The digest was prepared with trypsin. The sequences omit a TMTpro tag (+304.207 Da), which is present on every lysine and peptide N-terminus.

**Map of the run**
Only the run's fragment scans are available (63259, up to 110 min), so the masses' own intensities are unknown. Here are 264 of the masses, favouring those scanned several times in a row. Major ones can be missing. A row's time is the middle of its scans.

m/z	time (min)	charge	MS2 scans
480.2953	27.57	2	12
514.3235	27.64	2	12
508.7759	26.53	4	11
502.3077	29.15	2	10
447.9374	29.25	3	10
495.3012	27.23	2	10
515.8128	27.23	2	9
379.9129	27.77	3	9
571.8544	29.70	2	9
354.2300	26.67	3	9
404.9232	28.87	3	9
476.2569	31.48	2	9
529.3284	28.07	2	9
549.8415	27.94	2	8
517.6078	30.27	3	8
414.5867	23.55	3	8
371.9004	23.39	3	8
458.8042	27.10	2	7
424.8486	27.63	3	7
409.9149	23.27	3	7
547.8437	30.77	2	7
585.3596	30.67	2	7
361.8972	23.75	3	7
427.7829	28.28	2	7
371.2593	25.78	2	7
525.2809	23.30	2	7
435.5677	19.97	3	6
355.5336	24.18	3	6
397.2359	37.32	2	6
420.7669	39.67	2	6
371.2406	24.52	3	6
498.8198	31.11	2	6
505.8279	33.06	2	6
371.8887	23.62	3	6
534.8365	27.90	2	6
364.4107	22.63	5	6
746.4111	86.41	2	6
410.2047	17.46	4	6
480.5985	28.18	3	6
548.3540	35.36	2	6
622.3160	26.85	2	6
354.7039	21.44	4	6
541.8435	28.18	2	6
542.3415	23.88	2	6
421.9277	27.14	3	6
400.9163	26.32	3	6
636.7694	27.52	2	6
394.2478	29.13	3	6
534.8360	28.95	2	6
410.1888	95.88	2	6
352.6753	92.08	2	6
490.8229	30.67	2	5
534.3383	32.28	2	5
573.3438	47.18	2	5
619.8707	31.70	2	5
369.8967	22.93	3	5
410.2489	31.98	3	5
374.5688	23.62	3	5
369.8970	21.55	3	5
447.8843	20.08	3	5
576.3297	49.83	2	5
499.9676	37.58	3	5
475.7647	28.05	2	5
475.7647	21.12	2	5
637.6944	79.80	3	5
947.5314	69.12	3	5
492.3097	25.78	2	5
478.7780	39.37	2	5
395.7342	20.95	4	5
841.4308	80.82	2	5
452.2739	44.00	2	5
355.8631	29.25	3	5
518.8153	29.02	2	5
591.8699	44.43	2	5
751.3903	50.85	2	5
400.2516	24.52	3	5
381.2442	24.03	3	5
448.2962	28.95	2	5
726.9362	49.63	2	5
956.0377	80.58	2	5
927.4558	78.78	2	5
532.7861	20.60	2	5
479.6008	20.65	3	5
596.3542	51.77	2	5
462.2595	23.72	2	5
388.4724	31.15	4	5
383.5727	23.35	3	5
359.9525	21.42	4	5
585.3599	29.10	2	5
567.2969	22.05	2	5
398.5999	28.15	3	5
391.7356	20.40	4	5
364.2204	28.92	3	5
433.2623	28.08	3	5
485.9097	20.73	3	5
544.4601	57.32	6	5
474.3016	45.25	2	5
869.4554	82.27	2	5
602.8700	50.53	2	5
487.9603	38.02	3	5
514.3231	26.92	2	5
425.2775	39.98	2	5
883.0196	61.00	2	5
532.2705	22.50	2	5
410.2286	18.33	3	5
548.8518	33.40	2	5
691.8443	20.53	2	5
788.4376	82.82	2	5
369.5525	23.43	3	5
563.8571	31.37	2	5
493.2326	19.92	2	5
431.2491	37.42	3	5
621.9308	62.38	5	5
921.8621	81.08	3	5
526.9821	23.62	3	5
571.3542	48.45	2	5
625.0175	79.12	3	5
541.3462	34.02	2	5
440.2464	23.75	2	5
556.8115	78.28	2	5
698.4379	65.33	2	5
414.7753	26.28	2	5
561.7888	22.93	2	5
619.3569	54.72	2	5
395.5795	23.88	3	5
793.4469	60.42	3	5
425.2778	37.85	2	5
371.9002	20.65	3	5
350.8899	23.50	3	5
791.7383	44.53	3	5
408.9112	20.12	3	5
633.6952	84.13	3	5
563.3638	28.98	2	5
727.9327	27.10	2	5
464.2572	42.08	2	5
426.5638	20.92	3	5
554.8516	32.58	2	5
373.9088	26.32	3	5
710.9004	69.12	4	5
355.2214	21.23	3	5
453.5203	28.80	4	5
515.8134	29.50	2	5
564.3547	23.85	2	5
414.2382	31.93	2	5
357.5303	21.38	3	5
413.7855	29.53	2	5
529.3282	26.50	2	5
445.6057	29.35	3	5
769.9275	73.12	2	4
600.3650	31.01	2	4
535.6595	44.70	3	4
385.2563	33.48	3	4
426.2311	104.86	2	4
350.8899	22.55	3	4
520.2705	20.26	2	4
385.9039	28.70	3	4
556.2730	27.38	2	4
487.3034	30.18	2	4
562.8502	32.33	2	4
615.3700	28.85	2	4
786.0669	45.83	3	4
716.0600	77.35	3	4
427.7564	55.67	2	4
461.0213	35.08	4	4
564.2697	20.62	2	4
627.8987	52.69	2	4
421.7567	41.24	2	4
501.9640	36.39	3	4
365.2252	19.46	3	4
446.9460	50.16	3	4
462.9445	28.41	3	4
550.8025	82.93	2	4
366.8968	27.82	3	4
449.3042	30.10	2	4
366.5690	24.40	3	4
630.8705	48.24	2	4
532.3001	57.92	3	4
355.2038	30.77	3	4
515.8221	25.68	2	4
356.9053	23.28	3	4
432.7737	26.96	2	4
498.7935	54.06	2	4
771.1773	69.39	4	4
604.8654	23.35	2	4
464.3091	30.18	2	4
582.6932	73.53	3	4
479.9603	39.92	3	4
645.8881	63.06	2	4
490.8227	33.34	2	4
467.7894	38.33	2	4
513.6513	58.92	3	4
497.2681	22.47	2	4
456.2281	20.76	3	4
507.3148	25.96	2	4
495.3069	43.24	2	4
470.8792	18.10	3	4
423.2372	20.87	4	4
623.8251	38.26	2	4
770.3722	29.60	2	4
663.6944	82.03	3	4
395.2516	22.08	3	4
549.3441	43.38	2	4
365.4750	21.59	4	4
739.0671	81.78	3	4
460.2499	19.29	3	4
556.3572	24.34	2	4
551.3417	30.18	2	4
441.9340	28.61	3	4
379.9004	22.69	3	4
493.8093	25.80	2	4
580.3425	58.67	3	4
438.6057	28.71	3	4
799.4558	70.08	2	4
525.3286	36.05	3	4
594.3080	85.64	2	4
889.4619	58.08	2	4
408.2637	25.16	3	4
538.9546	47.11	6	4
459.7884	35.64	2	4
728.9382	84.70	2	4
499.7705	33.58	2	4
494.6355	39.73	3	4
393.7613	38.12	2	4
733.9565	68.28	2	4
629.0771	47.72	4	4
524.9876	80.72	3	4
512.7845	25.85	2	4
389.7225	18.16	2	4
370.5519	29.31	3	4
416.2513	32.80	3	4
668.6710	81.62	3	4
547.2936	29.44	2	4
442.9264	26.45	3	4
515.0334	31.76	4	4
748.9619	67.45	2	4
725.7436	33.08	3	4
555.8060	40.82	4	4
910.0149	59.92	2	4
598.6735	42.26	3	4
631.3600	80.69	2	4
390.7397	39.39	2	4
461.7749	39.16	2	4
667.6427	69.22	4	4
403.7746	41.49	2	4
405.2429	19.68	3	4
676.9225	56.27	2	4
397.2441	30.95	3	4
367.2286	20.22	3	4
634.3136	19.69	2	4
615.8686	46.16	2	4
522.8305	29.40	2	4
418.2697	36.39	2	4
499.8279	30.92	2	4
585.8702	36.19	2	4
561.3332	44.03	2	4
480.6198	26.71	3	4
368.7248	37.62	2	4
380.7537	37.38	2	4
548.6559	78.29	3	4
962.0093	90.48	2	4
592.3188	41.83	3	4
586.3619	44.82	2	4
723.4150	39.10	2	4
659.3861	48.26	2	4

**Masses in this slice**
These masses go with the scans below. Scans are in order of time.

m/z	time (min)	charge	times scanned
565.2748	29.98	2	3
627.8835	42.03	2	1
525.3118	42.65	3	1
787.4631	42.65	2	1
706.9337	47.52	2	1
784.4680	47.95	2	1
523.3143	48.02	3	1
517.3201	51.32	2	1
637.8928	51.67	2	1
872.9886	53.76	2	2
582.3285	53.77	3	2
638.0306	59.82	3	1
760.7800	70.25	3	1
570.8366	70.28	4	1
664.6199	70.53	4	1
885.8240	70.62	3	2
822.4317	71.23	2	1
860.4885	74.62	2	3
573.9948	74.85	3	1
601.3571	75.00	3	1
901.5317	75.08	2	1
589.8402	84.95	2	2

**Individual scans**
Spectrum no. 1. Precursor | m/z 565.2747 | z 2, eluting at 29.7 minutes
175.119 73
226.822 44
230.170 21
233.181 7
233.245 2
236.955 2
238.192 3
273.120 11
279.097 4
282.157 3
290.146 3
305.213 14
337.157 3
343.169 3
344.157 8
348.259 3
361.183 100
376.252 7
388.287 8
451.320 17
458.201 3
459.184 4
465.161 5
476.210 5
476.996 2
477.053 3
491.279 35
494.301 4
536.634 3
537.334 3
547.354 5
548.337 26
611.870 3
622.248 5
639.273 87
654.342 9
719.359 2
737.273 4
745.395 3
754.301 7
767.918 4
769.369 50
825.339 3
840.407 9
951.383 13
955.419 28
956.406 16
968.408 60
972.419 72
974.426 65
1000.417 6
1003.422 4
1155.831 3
Candidates, best first:
#1 ADYDADR (very strong)
Peak labels: y1 (175.119) | y2 (290.146) | y3 (361.183) | y4 (476.210) | y5 (639.273) | y6 (754.301) | b1 (376.252) | b2 (491.279) | b3 (654.342) | b4 (769.369) | b5 (840.407) | y2-NH3 (273.120) | y3-H2O (343.169) | y3-NH3 (344.157) | y4-H2O (458.201) | y4-NH3 (459.184) | y5-NH3 (622.248) | y6-NH3 (737.273) | a1 (348.259) | int DY (279.097) | int DYDA (465.161) | cleaved tag (305.213)

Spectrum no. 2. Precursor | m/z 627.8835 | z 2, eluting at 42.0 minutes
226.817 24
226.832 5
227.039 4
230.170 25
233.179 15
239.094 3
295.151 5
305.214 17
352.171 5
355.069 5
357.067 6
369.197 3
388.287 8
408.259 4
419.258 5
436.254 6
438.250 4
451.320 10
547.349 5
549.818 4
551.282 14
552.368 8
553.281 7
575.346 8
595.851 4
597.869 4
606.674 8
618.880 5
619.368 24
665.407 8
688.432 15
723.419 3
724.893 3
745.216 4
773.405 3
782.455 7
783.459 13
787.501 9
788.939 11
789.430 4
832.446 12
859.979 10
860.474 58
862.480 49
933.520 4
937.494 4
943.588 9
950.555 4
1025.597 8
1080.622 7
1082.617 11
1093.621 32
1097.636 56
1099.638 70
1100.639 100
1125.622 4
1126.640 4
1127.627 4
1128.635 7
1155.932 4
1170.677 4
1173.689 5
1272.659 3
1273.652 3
Candidates, best first:
#1 NGVIVVGHR (strong)
Peak labels: y3 (369.197) | b1 (419.258) | b3 (575.346) | b4 (688.432) | b5 (787.501) | b7 (943.588) | y2-NH3 (295.151) | y3-NH3 (352.171) | a3 (547.349) | parent-H2O^2+ (618.880) | parent-NH3^2+ (619.368) | cleaved tag (305.214)

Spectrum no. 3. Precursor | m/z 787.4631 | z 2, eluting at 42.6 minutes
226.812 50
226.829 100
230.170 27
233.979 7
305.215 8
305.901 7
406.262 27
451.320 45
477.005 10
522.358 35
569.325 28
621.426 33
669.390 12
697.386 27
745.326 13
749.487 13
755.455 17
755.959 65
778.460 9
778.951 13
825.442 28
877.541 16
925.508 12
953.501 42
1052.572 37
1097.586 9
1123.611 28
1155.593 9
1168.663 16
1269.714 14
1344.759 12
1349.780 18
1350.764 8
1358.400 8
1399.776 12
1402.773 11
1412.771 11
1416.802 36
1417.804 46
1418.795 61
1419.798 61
Candidates, best first:
#1 TYQQQVAK (very strong)
Peak labels: y1 (451.320) | y2 (522.358) | y3 (621.426) | y4 (749.487) | y5 (877.541) | y7 (1168.663) | b1 (406.262) | b2 (569.325) | b3 (697.386) | b4 (825.442) | b5 (953.501) | b6 (1052.572) | b7 (1123.611) | a3 (669.390) | a5 (925.508) | parent-H2O^2+ (778.460) | parent-NH3^2+ (778.951) | cleaved tag (305.215)

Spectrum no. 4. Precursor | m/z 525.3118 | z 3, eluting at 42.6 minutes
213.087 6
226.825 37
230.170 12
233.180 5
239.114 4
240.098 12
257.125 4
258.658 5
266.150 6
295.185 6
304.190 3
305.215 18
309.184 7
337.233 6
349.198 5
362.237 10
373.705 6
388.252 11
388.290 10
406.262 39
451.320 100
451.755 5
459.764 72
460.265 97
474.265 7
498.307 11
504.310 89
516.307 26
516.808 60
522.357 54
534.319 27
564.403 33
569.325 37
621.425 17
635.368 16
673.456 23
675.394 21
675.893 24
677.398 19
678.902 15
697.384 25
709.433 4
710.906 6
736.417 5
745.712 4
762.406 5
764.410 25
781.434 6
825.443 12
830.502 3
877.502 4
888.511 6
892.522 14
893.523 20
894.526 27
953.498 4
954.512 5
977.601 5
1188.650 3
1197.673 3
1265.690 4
The same neutral mass as scan 3, in a different charge state and at about the same time. Recurring here: scan 3's b1, b2, b3, b4, b5, y1, y2 and y3.
Candidates, best first:
#1 TYQQQVAK (very strong)
Peak labels: y1 (451.320) | y2 (522.357) | y3 (621.425) | b1 (406.262) | b2 (569.325) | b3 (697.384) | b4 (825.443) | b5 (953.498) | cleaved tag (305.215)

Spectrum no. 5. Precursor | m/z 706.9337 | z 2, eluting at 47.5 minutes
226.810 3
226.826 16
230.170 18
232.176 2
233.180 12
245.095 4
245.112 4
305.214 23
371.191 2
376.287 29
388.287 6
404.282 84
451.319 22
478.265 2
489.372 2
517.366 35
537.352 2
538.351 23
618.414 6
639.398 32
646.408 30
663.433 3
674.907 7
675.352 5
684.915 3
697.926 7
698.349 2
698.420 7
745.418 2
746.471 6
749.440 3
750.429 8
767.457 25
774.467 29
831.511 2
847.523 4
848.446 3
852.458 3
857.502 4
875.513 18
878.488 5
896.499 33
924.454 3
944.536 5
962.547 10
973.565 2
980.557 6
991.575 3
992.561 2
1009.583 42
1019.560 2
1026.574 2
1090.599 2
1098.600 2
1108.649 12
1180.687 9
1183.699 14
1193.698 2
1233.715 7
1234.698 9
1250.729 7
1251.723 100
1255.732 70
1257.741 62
Candidates, best first:
#1 VIEQTSK (very strong)
Peak labels: y1 (451.319) | y2 (538.351) | y3 (639.398) | y4 (767.457) | y5 (896.499) | y6 (1009.583) | b1 (404.282) | b2 (517.366) | b3 (646.408) | b4 (774.467) | b5 (875.513) | b6 (962.547) | y4-H2O (749.440) | y4-NH3 (750.429) | y5-H2O (878.488) | y6-H2O (991.575) | y6-NH3 (992.561) | b5-H2O (857.502) | b6-H2O (944.536) | a1 (376.287) | a2 (489.372) | a3 (618.414) | a4 (746.471) | a5 (847.523) | parent-H2O^2+ (697.926) | parent-NH3^2+ (698.420) | int IEQ (371.191) | cleaved tag (305.214)

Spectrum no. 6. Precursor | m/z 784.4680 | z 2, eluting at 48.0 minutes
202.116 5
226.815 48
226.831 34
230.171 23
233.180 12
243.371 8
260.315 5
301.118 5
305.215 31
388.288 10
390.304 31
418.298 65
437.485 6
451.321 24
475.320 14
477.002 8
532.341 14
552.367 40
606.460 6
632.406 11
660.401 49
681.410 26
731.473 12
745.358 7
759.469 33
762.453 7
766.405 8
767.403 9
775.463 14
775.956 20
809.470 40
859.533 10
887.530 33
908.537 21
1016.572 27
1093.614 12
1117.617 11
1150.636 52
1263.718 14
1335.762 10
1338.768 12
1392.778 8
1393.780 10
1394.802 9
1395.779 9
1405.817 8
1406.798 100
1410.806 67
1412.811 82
Candidates, best first:
#1 IGGQVQETK (very strong)
Peak labels: y1 (451.321) | y2 (552.367) | y3 (681.410) | y4 (809.470) | y5 (908.537) | y7 (1093.614) | y8 (1150.636) | b1 (418.298) | b2 (475.320) | b3 (532.341) | b4 (660.401) | b5 (759.469) | b6 (887.530) | b7 (1016.572) | b8 (1117.617) | a1 (390.304) | a4 (632.406) | a5 (731.473) | a6 (859.533) | parent-H2O^2+ (775.463) | parent-NH3^2+ (775.956) | cleaved tag (305.215)

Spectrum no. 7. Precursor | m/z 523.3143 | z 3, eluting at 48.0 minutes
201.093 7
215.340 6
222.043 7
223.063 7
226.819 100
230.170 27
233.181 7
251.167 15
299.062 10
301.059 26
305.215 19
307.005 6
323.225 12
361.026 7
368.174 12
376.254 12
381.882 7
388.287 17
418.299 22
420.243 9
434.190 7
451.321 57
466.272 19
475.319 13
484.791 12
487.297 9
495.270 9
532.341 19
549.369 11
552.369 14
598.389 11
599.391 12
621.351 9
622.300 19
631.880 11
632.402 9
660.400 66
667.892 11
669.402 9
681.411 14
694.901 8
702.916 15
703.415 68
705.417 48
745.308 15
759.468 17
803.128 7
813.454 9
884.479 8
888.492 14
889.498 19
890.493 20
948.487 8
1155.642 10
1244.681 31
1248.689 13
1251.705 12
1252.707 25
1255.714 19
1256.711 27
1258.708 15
The same neutral mass as scan 6, at another charge and at about the same time. Shared peaks include that scan's b1, b2, b3, b4, b5, y1, y2 and y3.
Candidates, best first:
#1 IGGQVQETK (very strong)
Peak labels: y1 (451.321) | y2 (552.369) | y3 (681.411) | b1 (418.299) | b2 (475.319) | b3 (532.341) | b4 (660.400) | b5 (759.468) | a4 (632.402) | cleaved tag (305.215)

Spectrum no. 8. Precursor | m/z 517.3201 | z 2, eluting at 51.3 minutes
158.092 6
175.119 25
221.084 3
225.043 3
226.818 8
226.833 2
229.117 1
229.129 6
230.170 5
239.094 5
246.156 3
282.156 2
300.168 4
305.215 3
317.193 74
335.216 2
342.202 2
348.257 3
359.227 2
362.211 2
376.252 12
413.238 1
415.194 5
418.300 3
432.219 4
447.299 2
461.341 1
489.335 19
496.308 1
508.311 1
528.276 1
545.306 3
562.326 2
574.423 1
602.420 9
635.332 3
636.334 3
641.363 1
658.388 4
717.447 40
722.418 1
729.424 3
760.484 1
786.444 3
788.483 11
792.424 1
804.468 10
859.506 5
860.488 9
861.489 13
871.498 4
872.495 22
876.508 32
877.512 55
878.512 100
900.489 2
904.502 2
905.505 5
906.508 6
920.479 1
Candidates, best first:
#1 ALIDAAR (strong)
Peak labels: y1 (175.119) | y2 (246.156) | y3 (317.193) | y4 (432.219) | y5 (545.306) | y6 (658.388) | b1 (376.252) | b2 (489.335) | b3 (602.420) | b4 (717.447) | b5 (788.483) | y1-NH3 (158.092) | y2-NH3 (229.129) | y3-NH3 (300.168) | y4-NH3 (415.194) | y5-NH3 (528.276) | y6-NH3 (641.363) | a1 (348.257) | a2 (461.341) | a3 (574.423) | a5 (760.484) | parent-H2O^2+ (508.311) | int ID (229.117) | int LID (342.202) | int LIDA (413.238) | cleaved tag (305.215)

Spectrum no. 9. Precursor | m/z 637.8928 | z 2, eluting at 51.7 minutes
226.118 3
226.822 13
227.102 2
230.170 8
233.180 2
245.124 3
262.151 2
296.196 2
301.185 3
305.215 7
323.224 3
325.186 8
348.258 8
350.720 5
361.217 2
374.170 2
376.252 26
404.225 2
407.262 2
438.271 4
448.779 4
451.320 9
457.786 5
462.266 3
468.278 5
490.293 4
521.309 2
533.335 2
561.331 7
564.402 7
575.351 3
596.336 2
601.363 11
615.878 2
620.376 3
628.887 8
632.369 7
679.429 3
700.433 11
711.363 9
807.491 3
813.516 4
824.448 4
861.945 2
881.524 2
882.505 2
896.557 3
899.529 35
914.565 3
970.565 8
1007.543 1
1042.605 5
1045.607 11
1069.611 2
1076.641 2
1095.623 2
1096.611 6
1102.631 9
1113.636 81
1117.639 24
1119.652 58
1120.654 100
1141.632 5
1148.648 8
Candidates, best first:
#1 APQVITVSR (very strong)
Peak labels: y2 (262.151) | y3 (361.217) | y4 (462.266) | y5 (575.351) | y8 (899.529) | b1 (376.252) | b3 (601.363) | b4 (700.433) | b5 (813.516) | b6 (914.565) | y2-NH3 (245.124) | y8-H2O (881.524) | y8-NH3 (882.505) | b6-H2O (896.557) | a1 (348.258) | parent-H2O^2+ (628.887) | int PQV (325.186) | int PQVI (438.271) | cleaved tag (305.215)

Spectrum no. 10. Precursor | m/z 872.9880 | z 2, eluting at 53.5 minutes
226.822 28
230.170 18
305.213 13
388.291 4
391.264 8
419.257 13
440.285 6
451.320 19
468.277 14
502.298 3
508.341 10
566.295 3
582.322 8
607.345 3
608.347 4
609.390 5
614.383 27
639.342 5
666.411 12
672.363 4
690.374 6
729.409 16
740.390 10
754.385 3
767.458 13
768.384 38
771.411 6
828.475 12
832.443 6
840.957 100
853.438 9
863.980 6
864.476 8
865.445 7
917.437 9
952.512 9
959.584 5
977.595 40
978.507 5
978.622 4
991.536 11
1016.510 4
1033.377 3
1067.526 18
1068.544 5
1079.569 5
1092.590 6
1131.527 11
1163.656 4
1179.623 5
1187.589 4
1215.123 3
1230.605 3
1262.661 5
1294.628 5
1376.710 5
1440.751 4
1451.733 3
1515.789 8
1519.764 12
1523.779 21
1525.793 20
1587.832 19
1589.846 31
Candidates, best first:
#1 YNGEPLTGTGK (very strong)
Peak labels: y1 (451.320) | y2 (508.341) | y3 (609.390) | y4 (666.411) | y5 (767.458) | y7 (977.595) | y9 (1163.656) | b1 (468.277) | b2 (582.322) | b3 (639.342) | b4 (768.384) | b5 (865.445) | b7 (1079.569) | y7-H2O (959.584) | a1 (440.285) | a4 (740.390) | parent-H2O^2+ (863.980) | parent-NH3^2+ (864.476) | cleaved tag (305.213)
Likely also present: NM[+15.9949]STYVDYK (2+), giving b2 (566.295) | y2 (614.383) | y3 (729.409) | y4 (828.475) | b5 (917.437) | y5 (991.536) | b6 (1016.510) | y6 (1092.590) | b7 (1131.527) | y7 (1179.623)

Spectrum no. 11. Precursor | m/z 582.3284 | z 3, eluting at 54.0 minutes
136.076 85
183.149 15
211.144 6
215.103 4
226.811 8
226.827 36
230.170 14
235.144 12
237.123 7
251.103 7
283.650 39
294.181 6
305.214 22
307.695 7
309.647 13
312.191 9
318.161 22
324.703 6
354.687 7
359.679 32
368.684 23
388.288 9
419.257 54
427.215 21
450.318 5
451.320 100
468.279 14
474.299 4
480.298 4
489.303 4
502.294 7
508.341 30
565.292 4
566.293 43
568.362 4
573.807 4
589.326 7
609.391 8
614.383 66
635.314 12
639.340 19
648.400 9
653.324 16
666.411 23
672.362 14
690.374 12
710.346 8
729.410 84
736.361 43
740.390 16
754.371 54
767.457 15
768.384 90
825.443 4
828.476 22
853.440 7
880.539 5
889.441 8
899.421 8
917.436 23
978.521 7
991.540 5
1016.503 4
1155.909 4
The same neutral mass as scan 10, in a different charge state and at about the same time. The peaks in common include scan 10's b1, b3, b4, y1, y2, y3, y4 and y5.
Candidates, best first:
#1 YNGEPLTGTGK (very strong)
Peak labels: y1 (451.320) | y2 (508.341) | y3 (609.391) | y4 (666.411) | y5 (767.457) | y6 (880.539) | y7^2+ (489.303) | b1 (468.279) | b3 (639.340) | b4 (768.384) | b6 (978.521) | y4-H2O (648.400) | y4-H2O^2+ (324.703) | y7-H2O^2+ (480.298) | b2-NH3 (565.292) | a4 (740.390) | int PLT-H2O (294.181) | int PLT (312.191) | Imm-Y (136.076) | cleaved tag (305.214)
Likely also present: NM[+15.9949]STYVDYK (3+), giving b2 (566.293) | y2 (614.383) | b3 (653.324) | y3 (729.410) | b4 (754.371) | y4 (828.476) | b5 (917.436) | y5 (991.540) | b6 (1016.503)

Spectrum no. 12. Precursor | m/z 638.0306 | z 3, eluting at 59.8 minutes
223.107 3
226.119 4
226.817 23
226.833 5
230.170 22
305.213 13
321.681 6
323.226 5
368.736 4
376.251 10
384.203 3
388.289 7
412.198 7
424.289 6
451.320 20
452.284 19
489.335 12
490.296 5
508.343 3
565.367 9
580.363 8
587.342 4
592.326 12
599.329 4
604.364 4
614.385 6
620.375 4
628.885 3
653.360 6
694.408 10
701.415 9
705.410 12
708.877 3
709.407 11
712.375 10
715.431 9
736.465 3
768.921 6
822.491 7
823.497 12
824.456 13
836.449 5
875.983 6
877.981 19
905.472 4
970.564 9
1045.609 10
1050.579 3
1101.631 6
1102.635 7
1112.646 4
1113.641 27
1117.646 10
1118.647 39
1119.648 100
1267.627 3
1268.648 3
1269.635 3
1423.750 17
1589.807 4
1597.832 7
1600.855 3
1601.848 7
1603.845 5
Candidates, best first:
#1 ALPEFAQDKER (strong)
Peak labels: y3 (736.465) | y3^2+ (368.736) | y6 (1050.579) | y7^2+ (599.329) | y9 (1423.750) | y9^2+ (712.375) | y10^2+ (768.921) | b1 (376.251) | b2 (489.335) | b4 (715.431) | cleaved tag (305.213)

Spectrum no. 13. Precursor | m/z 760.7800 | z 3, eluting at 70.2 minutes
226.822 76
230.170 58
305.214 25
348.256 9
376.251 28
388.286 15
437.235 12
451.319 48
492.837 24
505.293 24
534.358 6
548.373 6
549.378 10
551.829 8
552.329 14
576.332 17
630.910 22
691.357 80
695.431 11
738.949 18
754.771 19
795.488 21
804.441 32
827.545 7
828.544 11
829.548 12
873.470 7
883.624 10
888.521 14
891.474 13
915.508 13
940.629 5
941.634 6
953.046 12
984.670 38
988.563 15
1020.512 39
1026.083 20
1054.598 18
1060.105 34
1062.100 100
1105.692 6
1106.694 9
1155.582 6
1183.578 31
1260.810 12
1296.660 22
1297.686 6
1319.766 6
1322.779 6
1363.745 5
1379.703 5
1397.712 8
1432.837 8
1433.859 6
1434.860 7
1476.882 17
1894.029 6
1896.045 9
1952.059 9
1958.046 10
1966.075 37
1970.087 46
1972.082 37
Candidates, best first:
#1 AEADISEYITKK (very strong)
Peak labels: y1 (451.319) | y2 (883.624) | y3 (984.670) | y3^2+ (492.837) | y4^2+ (549.378) | y5 (1260.810) | y5^2+ (630.910) | y6^2+ (695.431) | y7 (1476.882) | y7^2+ (738.949) | y8^2+ (795.488) | y10^2+ (888.521) | y11^2+ (953.046) | b1 (376.251) | b2 (505.293) | b3 (576.332) | b4 (691.357) | b5 (804.441) | b6 (891.474) | b7 (1020.512) | b8 (1183.578) | b9 (1296.660) | b10 (1397.712) | b11^2+ (915.508) | b6-H2O (873.470) | b10-H2O (1379.703) | a1 (348.256) | a8 (1155.582) | parent-H2O^3+ (754.771) | int TK (534.358) | cleaved tag (305.214)

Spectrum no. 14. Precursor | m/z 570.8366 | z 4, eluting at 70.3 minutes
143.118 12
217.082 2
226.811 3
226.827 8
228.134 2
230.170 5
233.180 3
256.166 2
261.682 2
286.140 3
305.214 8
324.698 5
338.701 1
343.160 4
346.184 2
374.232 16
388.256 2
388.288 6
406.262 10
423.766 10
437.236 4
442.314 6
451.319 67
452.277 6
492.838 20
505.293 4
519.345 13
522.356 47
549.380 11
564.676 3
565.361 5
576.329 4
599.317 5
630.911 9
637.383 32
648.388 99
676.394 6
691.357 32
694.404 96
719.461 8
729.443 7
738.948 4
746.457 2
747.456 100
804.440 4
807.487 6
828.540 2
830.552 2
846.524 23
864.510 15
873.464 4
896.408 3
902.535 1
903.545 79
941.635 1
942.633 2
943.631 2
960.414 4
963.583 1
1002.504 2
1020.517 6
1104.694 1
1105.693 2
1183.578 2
Same neutral mass as scan 13, at another charge and at about the same time. Shared peaks include that scan's b5, b7, b8, y1, y3^2+, y4^2+, y5^2+ and y7^2+.
Candidates, best first:
#1 AEADISEYITKK (very strong)
Peak labels: y1 (451.319) | y2^2+ (442.314) | y3^2+ (492.838) | y4^2+ (549.380) | y5^2+ (630.911) | y7^2+ (738.948) | b2 (505.293) | b3 (576.329) | b4 (691.357) | b5 (804.440) | b7 (1020.517) | b8 (1183.578) | b6-H2O (873.464) | b7-H2O (1002.504) | cleaved tag (305.214)
Likely also present: TIEVVGIGDAK (3+), giving b2 (519.345) | y2 (522.356) | y3 (637.383) | b3 (648.388) | y4 (694.404) | b4 (747.456) | y5 (807.487) | b5 (846.524) | y6 (864.510) | b6 (903.545) | y7 (963.583)

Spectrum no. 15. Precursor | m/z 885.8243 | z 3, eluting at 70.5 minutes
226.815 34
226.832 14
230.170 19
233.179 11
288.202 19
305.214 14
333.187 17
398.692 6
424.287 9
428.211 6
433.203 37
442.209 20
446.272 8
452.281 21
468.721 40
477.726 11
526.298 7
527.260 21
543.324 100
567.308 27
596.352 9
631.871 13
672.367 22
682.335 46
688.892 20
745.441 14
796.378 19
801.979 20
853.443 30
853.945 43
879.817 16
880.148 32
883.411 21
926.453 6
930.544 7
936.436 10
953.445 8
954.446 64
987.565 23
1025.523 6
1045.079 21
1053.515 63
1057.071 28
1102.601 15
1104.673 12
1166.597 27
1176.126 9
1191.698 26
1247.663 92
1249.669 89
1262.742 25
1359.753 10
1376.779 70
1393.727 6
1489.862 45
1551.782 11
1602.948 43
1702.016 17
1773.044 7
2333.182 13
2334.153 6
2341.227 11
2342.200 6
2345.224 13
Candidates, best first:
#1 FDDNSAVLINASKEPIGTR (very strong)
Peak labels: y3 (333.187) | y4 (446.272) | y5 (543.324) | y6 (672.367) | y7 (1104.673) | y8 (1191.698) | y8^2+ (596.352) | y9 (1262.742) | y9^2+ (631.871) | y10 (1376.779) | y10^2+ (688.892) | y11 (1489.862) | y11^2+ (745.441) | y12 (1602.948) | y12^2+ (801.979) | y13 (1702.016) | y14 (1773.044) | y15^2+ (930.544) | y16^2+ (987.565) | y17^2+ (1045.079) | y18^2+ (1102.601) | b1 (452.281) | b2 (567.308) | b3 (682.335) | b4 (796.378) | b5 (883.411) | b6 (954.446) | b7 (1053.515) | b8 (1166.597) | b10 (1393.727) | b12 (1551.782) | b14^2+ (1057.071) | y5-NH3 (526.298) | y10-NH3 (1359.753) | b6-H2O (936.436) | a1 (424.287) | a6 (926.453) | a7 (1025.523) | parent-H2O^3+ (879.817) | parent-NH3^3+ (880.148) | cleaved tag (305.214)

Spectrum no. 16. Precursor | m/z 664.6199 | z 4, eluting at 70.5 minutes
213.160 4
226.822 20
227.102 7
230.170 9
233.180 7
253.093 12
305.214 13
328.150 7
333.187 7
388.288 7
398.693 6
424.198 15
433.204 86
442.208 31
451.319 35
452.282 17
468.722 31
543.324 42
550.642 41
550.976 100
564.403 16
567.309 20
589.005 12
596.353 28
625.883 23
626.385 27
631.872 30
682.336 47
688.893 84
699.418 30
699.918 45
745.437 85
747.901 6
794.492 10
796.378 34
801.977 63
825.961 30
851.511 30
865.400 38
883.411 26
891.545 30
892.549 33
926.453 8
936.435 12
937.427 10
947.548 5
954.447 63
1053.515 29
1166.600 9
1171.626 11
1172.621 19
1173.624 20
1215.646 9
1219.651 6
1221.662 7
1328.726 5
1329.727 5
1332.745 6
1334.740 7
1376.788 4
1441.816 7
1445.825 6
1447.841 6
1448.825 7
The same neutral mass as scan 15, at another charge and at about the same time. The peaks in common include scan 15's y3, y5, y8^2+, y9^2+, y10, y10^2+, y11^2+ and y12^2+.
Candidates, best first:
#1 FDDNSAVLINASKEPIGTR (very strong)
Peak labels: y3 (333.187) | y5 (543.324) | y8^2+ (596.353) | y9^2+ (631.872) | y10 (1376.788) | y10^2+ (688.893) | y11^2+ (745.437) | y12^2+ (801.977) | y13^2+ (851.511) | b1 (452.282) | b2 (567.309) | b3 (682.336) | b4 (796.378) | b5 (883.411) | b6 (954.447) | b7 (1053.515) | b8 (1166.600) | b5-H2O (865.400) | b6-H2O (936.435) | b6-NH3 (937.427) | a6 (926.453) | int VL (213.160) | int EP (227.102) | cleaved tag (305.214)

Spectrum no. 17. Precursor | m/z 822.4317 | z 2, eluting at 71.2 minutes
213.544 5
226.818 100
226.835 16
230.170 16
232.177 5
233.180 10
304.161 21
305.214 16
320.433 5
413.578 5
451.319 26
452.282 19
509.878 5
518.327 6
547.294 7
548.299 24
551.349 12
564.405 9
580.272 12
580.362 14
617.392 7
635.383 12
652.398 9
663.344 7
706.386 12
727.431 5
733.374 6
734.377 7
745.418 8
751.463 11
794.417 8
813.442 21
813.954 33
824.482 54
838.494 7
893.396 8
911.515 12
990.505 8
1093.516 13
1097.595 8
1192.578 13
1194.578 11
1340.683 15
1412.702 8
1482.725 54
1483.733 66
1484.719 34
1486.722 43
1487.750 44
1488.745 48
Candidates, best first:
#1 FVTVSPEFEER (very strong)
Peak labels: y2 (304.161) | y4 (580.272) | y7 (893.396) | y9 (1093.516) | y10 (1192.578) | b1 (452.282) | b2 (551.349) | b3 (652.398) | b4 (751.463) | b5 (838.494) | b9 (1340.683) | cleaved tag (305.214)

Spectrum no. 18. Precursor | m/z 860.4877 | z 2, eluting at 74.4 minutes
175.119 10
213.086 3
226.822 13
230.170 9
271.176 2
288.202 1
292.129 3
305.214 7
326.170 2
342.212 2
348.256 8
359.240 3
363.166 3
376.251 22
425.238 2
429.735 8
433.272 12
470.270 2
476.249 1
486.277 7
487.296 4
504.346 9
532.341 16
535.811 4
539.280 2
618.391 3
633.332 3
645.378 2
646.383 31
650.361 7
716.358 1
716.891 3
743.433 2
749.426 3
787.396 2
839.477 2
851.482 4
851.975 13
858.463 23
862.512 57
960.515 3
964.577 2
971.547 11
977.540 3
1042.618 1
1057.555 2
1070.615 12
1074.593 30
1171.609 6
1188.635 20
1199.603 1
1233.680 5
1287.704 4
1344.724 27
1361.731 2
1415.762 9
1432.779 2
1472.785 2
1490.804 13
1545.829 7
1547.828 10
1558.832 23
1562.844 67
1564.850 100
Candidates, best first:
#1 AGVNPDLVYQAIR (very strong)
Peak labels: y1 (175.119) | y2 (288.202) | y3 (359.240) | y4 (487.296) | y5 (650.361) | y6 (749.426) | y7 (862.512) | y8 (977.540) | y9 (1074.593) | y10 (1188.635) | y11 (1287.704) | y12 (1344.724) | b1 (376.251) | b2 (433.272) | b3 (532.341) | b4 (646.383) | b5 (743.433) | b6 (858.463) | b7 (971.547) | b8 (1070.615) | b9 (1233.680) | b10 (1361.731) | b11 (1432.779) | y2-NH3 (271.176) | y3-NH3 (342.212) | y4-NH3 (470.270) | y5-NH3 (633.332) | y8-NH3 (960.515) | y10-NH3 (1171.609) | a1 (348.256) | a3 (504.346) | a4 (618.391) | a8 (1042.618) | parent-H2O^2+ (851.482) | parent-NH3^2+ (851.975) | int PD (213.086) | int YQ (292.129) | int PDL (326.170) | int YQA (363.166) | int PDLV (425.238) | int YQAI (476.249) | int PDLVYQ (716.358) | cleaved tag (305.214)

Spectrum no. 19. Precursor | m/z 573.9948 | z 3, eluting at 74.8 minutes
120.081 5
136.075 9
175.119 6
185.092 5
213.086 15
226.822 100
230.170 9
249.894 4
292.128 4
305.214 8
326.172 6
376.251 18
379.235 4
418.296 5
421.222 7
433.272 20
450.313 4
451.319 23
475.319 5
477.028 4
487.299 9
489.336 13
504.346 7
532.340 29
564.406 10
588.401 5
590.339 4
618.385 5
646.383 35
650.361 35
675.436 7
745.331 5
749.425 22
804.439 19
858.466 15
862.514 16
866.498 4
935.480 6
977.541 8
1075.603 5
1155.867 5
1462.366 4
Same neutral mass as scan 18, at another charge and at about the same time. Recurring here: that scan's b4, b6, y1, y4, y5, y6, y7 and y8.
Candidates, best first:
#1 AGVNPDLVYQAIR (very strong)
Peak labels: y1 (175.119) | y4 (487.299) | y5 (650.361) | y6 (749.425) | y7 (862.514) | y8 (977.541) | b1 (376.251) | b2 (433.272) | b3 (532.340) | b4 (646.383) | b6 (858.466) | a3 (504.346) | a4 (618.385) | int PD-CO (185.092) | int PD (213.086) | int YQ (292.128) | int PDL (326.172) | Imm-Y (136.075) | cleaved tag (305.214)

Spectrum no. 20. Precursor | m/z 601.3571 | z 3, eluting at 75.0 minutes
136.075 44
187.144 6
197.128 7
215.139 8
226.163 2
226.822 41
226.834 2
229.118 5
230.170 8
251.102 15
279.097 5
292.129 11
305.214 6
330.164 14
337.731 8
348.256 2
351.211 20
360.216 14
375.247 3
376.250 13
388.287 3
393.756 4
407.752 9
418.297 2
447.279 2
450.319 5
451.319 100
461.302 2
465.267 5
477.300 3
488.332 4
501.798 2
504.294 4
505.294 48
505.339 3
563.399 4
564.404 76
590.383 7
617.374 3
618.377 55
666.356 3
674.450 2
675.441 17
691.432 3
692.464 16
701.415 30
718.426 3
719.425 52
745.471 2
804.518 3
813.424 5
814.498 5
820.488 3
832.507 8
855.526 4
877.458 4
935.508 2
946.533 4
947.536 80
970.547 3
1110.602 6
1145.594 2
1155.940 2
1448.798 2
Candidates, best first:
#1 AEITLDYQLK (very strong)
Peak labels: y1 (451.319) | y1^2+ (226.163) | y2 (564.404) | y3 (692.464) | y4 (855.526) | y5 (970.547) | b1 (376.250) | b2 (505.294) | b3 (618.377) | b4 (719.425) | b5 (832.507) | b6 (947.536) | b7 (1110.602) | y3-H2O (674.450) | y3-NH3 (675.441) | b4-H2O (701.415) | b5-H2O (814.498) | a1 (348.256) | a2 (477.300) | a3 (590.383) | a4 (691.432) | a5 (804.518) | int IT-CO (187.144) | int IT-H2O (197.128) | int IT (215.139) | int LD (229.118) | int DY-CO (251.102) | int DY (279.097) | int YQ (292.129) | int TLD (330.164) | Imm-Y (136.075) | cleaved tag (305.214)

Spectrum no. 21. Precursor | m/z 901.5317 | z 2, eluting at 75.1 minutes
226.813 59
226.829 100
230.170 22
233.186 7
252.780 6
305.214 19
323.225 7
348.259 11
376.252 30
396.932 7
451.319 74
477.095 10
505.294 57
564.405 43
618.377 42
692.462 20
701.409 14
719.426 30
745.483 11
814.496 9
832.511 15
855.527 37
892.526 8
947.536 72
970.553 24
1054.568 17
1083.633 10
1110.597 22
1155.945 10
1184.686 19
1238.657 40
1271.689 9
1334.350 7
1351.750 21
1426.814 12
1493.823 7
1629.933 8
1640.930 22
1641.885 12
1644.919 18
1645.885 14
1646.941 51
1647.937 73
Same neutral mass as scan 20, in a different charge state and at about the same time. Shared peaks include scan 20's b5, b6, b7, y1, y2, y3, y4 and y5.
Candidates, best first:
#1 AEITLDYQLK (very strong)
Peak labels: y1 (451.319) | y2 (564.405) | y3 (692.462) | y4 (855.527) | y5 (970.553) | y6 (1083.633) | y7 (1184.686) | y9 (1426.814) | b1 (376.252) | b2 (505.294) | b3 (618.377) | b4 (719.426) | b5 (832.511) | b6 (947.536) | b7 (1110.597) | b8 (1238.657) | b9 (1351.750) | b4-H2O (701.409) | b5-H2O (814.496) | a1 (348.259) | parent-H2O^2+ (892.526) | cleaved tag (305.214)

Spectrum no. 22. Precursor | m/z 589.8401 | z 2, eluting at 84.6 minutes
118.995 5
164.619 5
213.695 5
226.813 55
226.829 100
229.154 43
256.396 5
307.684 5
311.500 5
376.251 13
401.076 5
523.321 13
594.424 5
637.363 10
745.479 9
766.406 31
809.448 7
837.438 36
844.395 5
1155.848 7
Candidates, best first:
#1 AFNEALPL (very strong)
Peak labels: y2 (229.154) | b1 (376.251) | b2 (523.321) | b3 (637.363) | b4 (766.406) | b5 (837.438) | a5 (809.448)

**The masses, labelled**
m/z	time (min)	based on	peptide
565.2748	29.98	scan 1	ADYDADR
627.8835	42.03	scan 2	NGVIVVGHR
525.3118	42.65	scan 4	TYQQQVAK
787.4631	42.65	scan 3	TYQQQVAK
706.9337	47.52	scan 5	VIEQTSK
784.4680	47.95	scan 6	IGGQVQETK
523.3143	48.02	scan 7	IGGQVQETK
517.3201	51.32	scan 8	ALIDAAR
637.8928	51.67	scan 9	APQVITVSR
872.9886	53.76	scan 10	YNGEPLTGTGK
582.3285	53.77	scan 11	YNGEPLTGTGK
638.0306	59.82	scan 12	ALPEFAQDKER
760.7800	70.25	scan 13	AEADISEYITKK
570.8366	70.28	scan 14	AEADISEYITKK
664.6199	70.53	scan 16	FDDNSAVLINASKEPIGTR
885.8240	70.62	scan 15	FDDNSAVLINASKEPIGTR
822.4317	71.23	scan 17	FVTVSPEFEER
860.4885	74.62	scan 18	AGVNPDLVYQAIR
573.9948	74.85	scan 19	AGVNPDLVYQAIR
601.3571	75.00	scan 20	AEITLDYQLK
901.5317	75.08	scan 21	AEITLDYQLK
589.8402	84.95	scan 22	AFNEALPL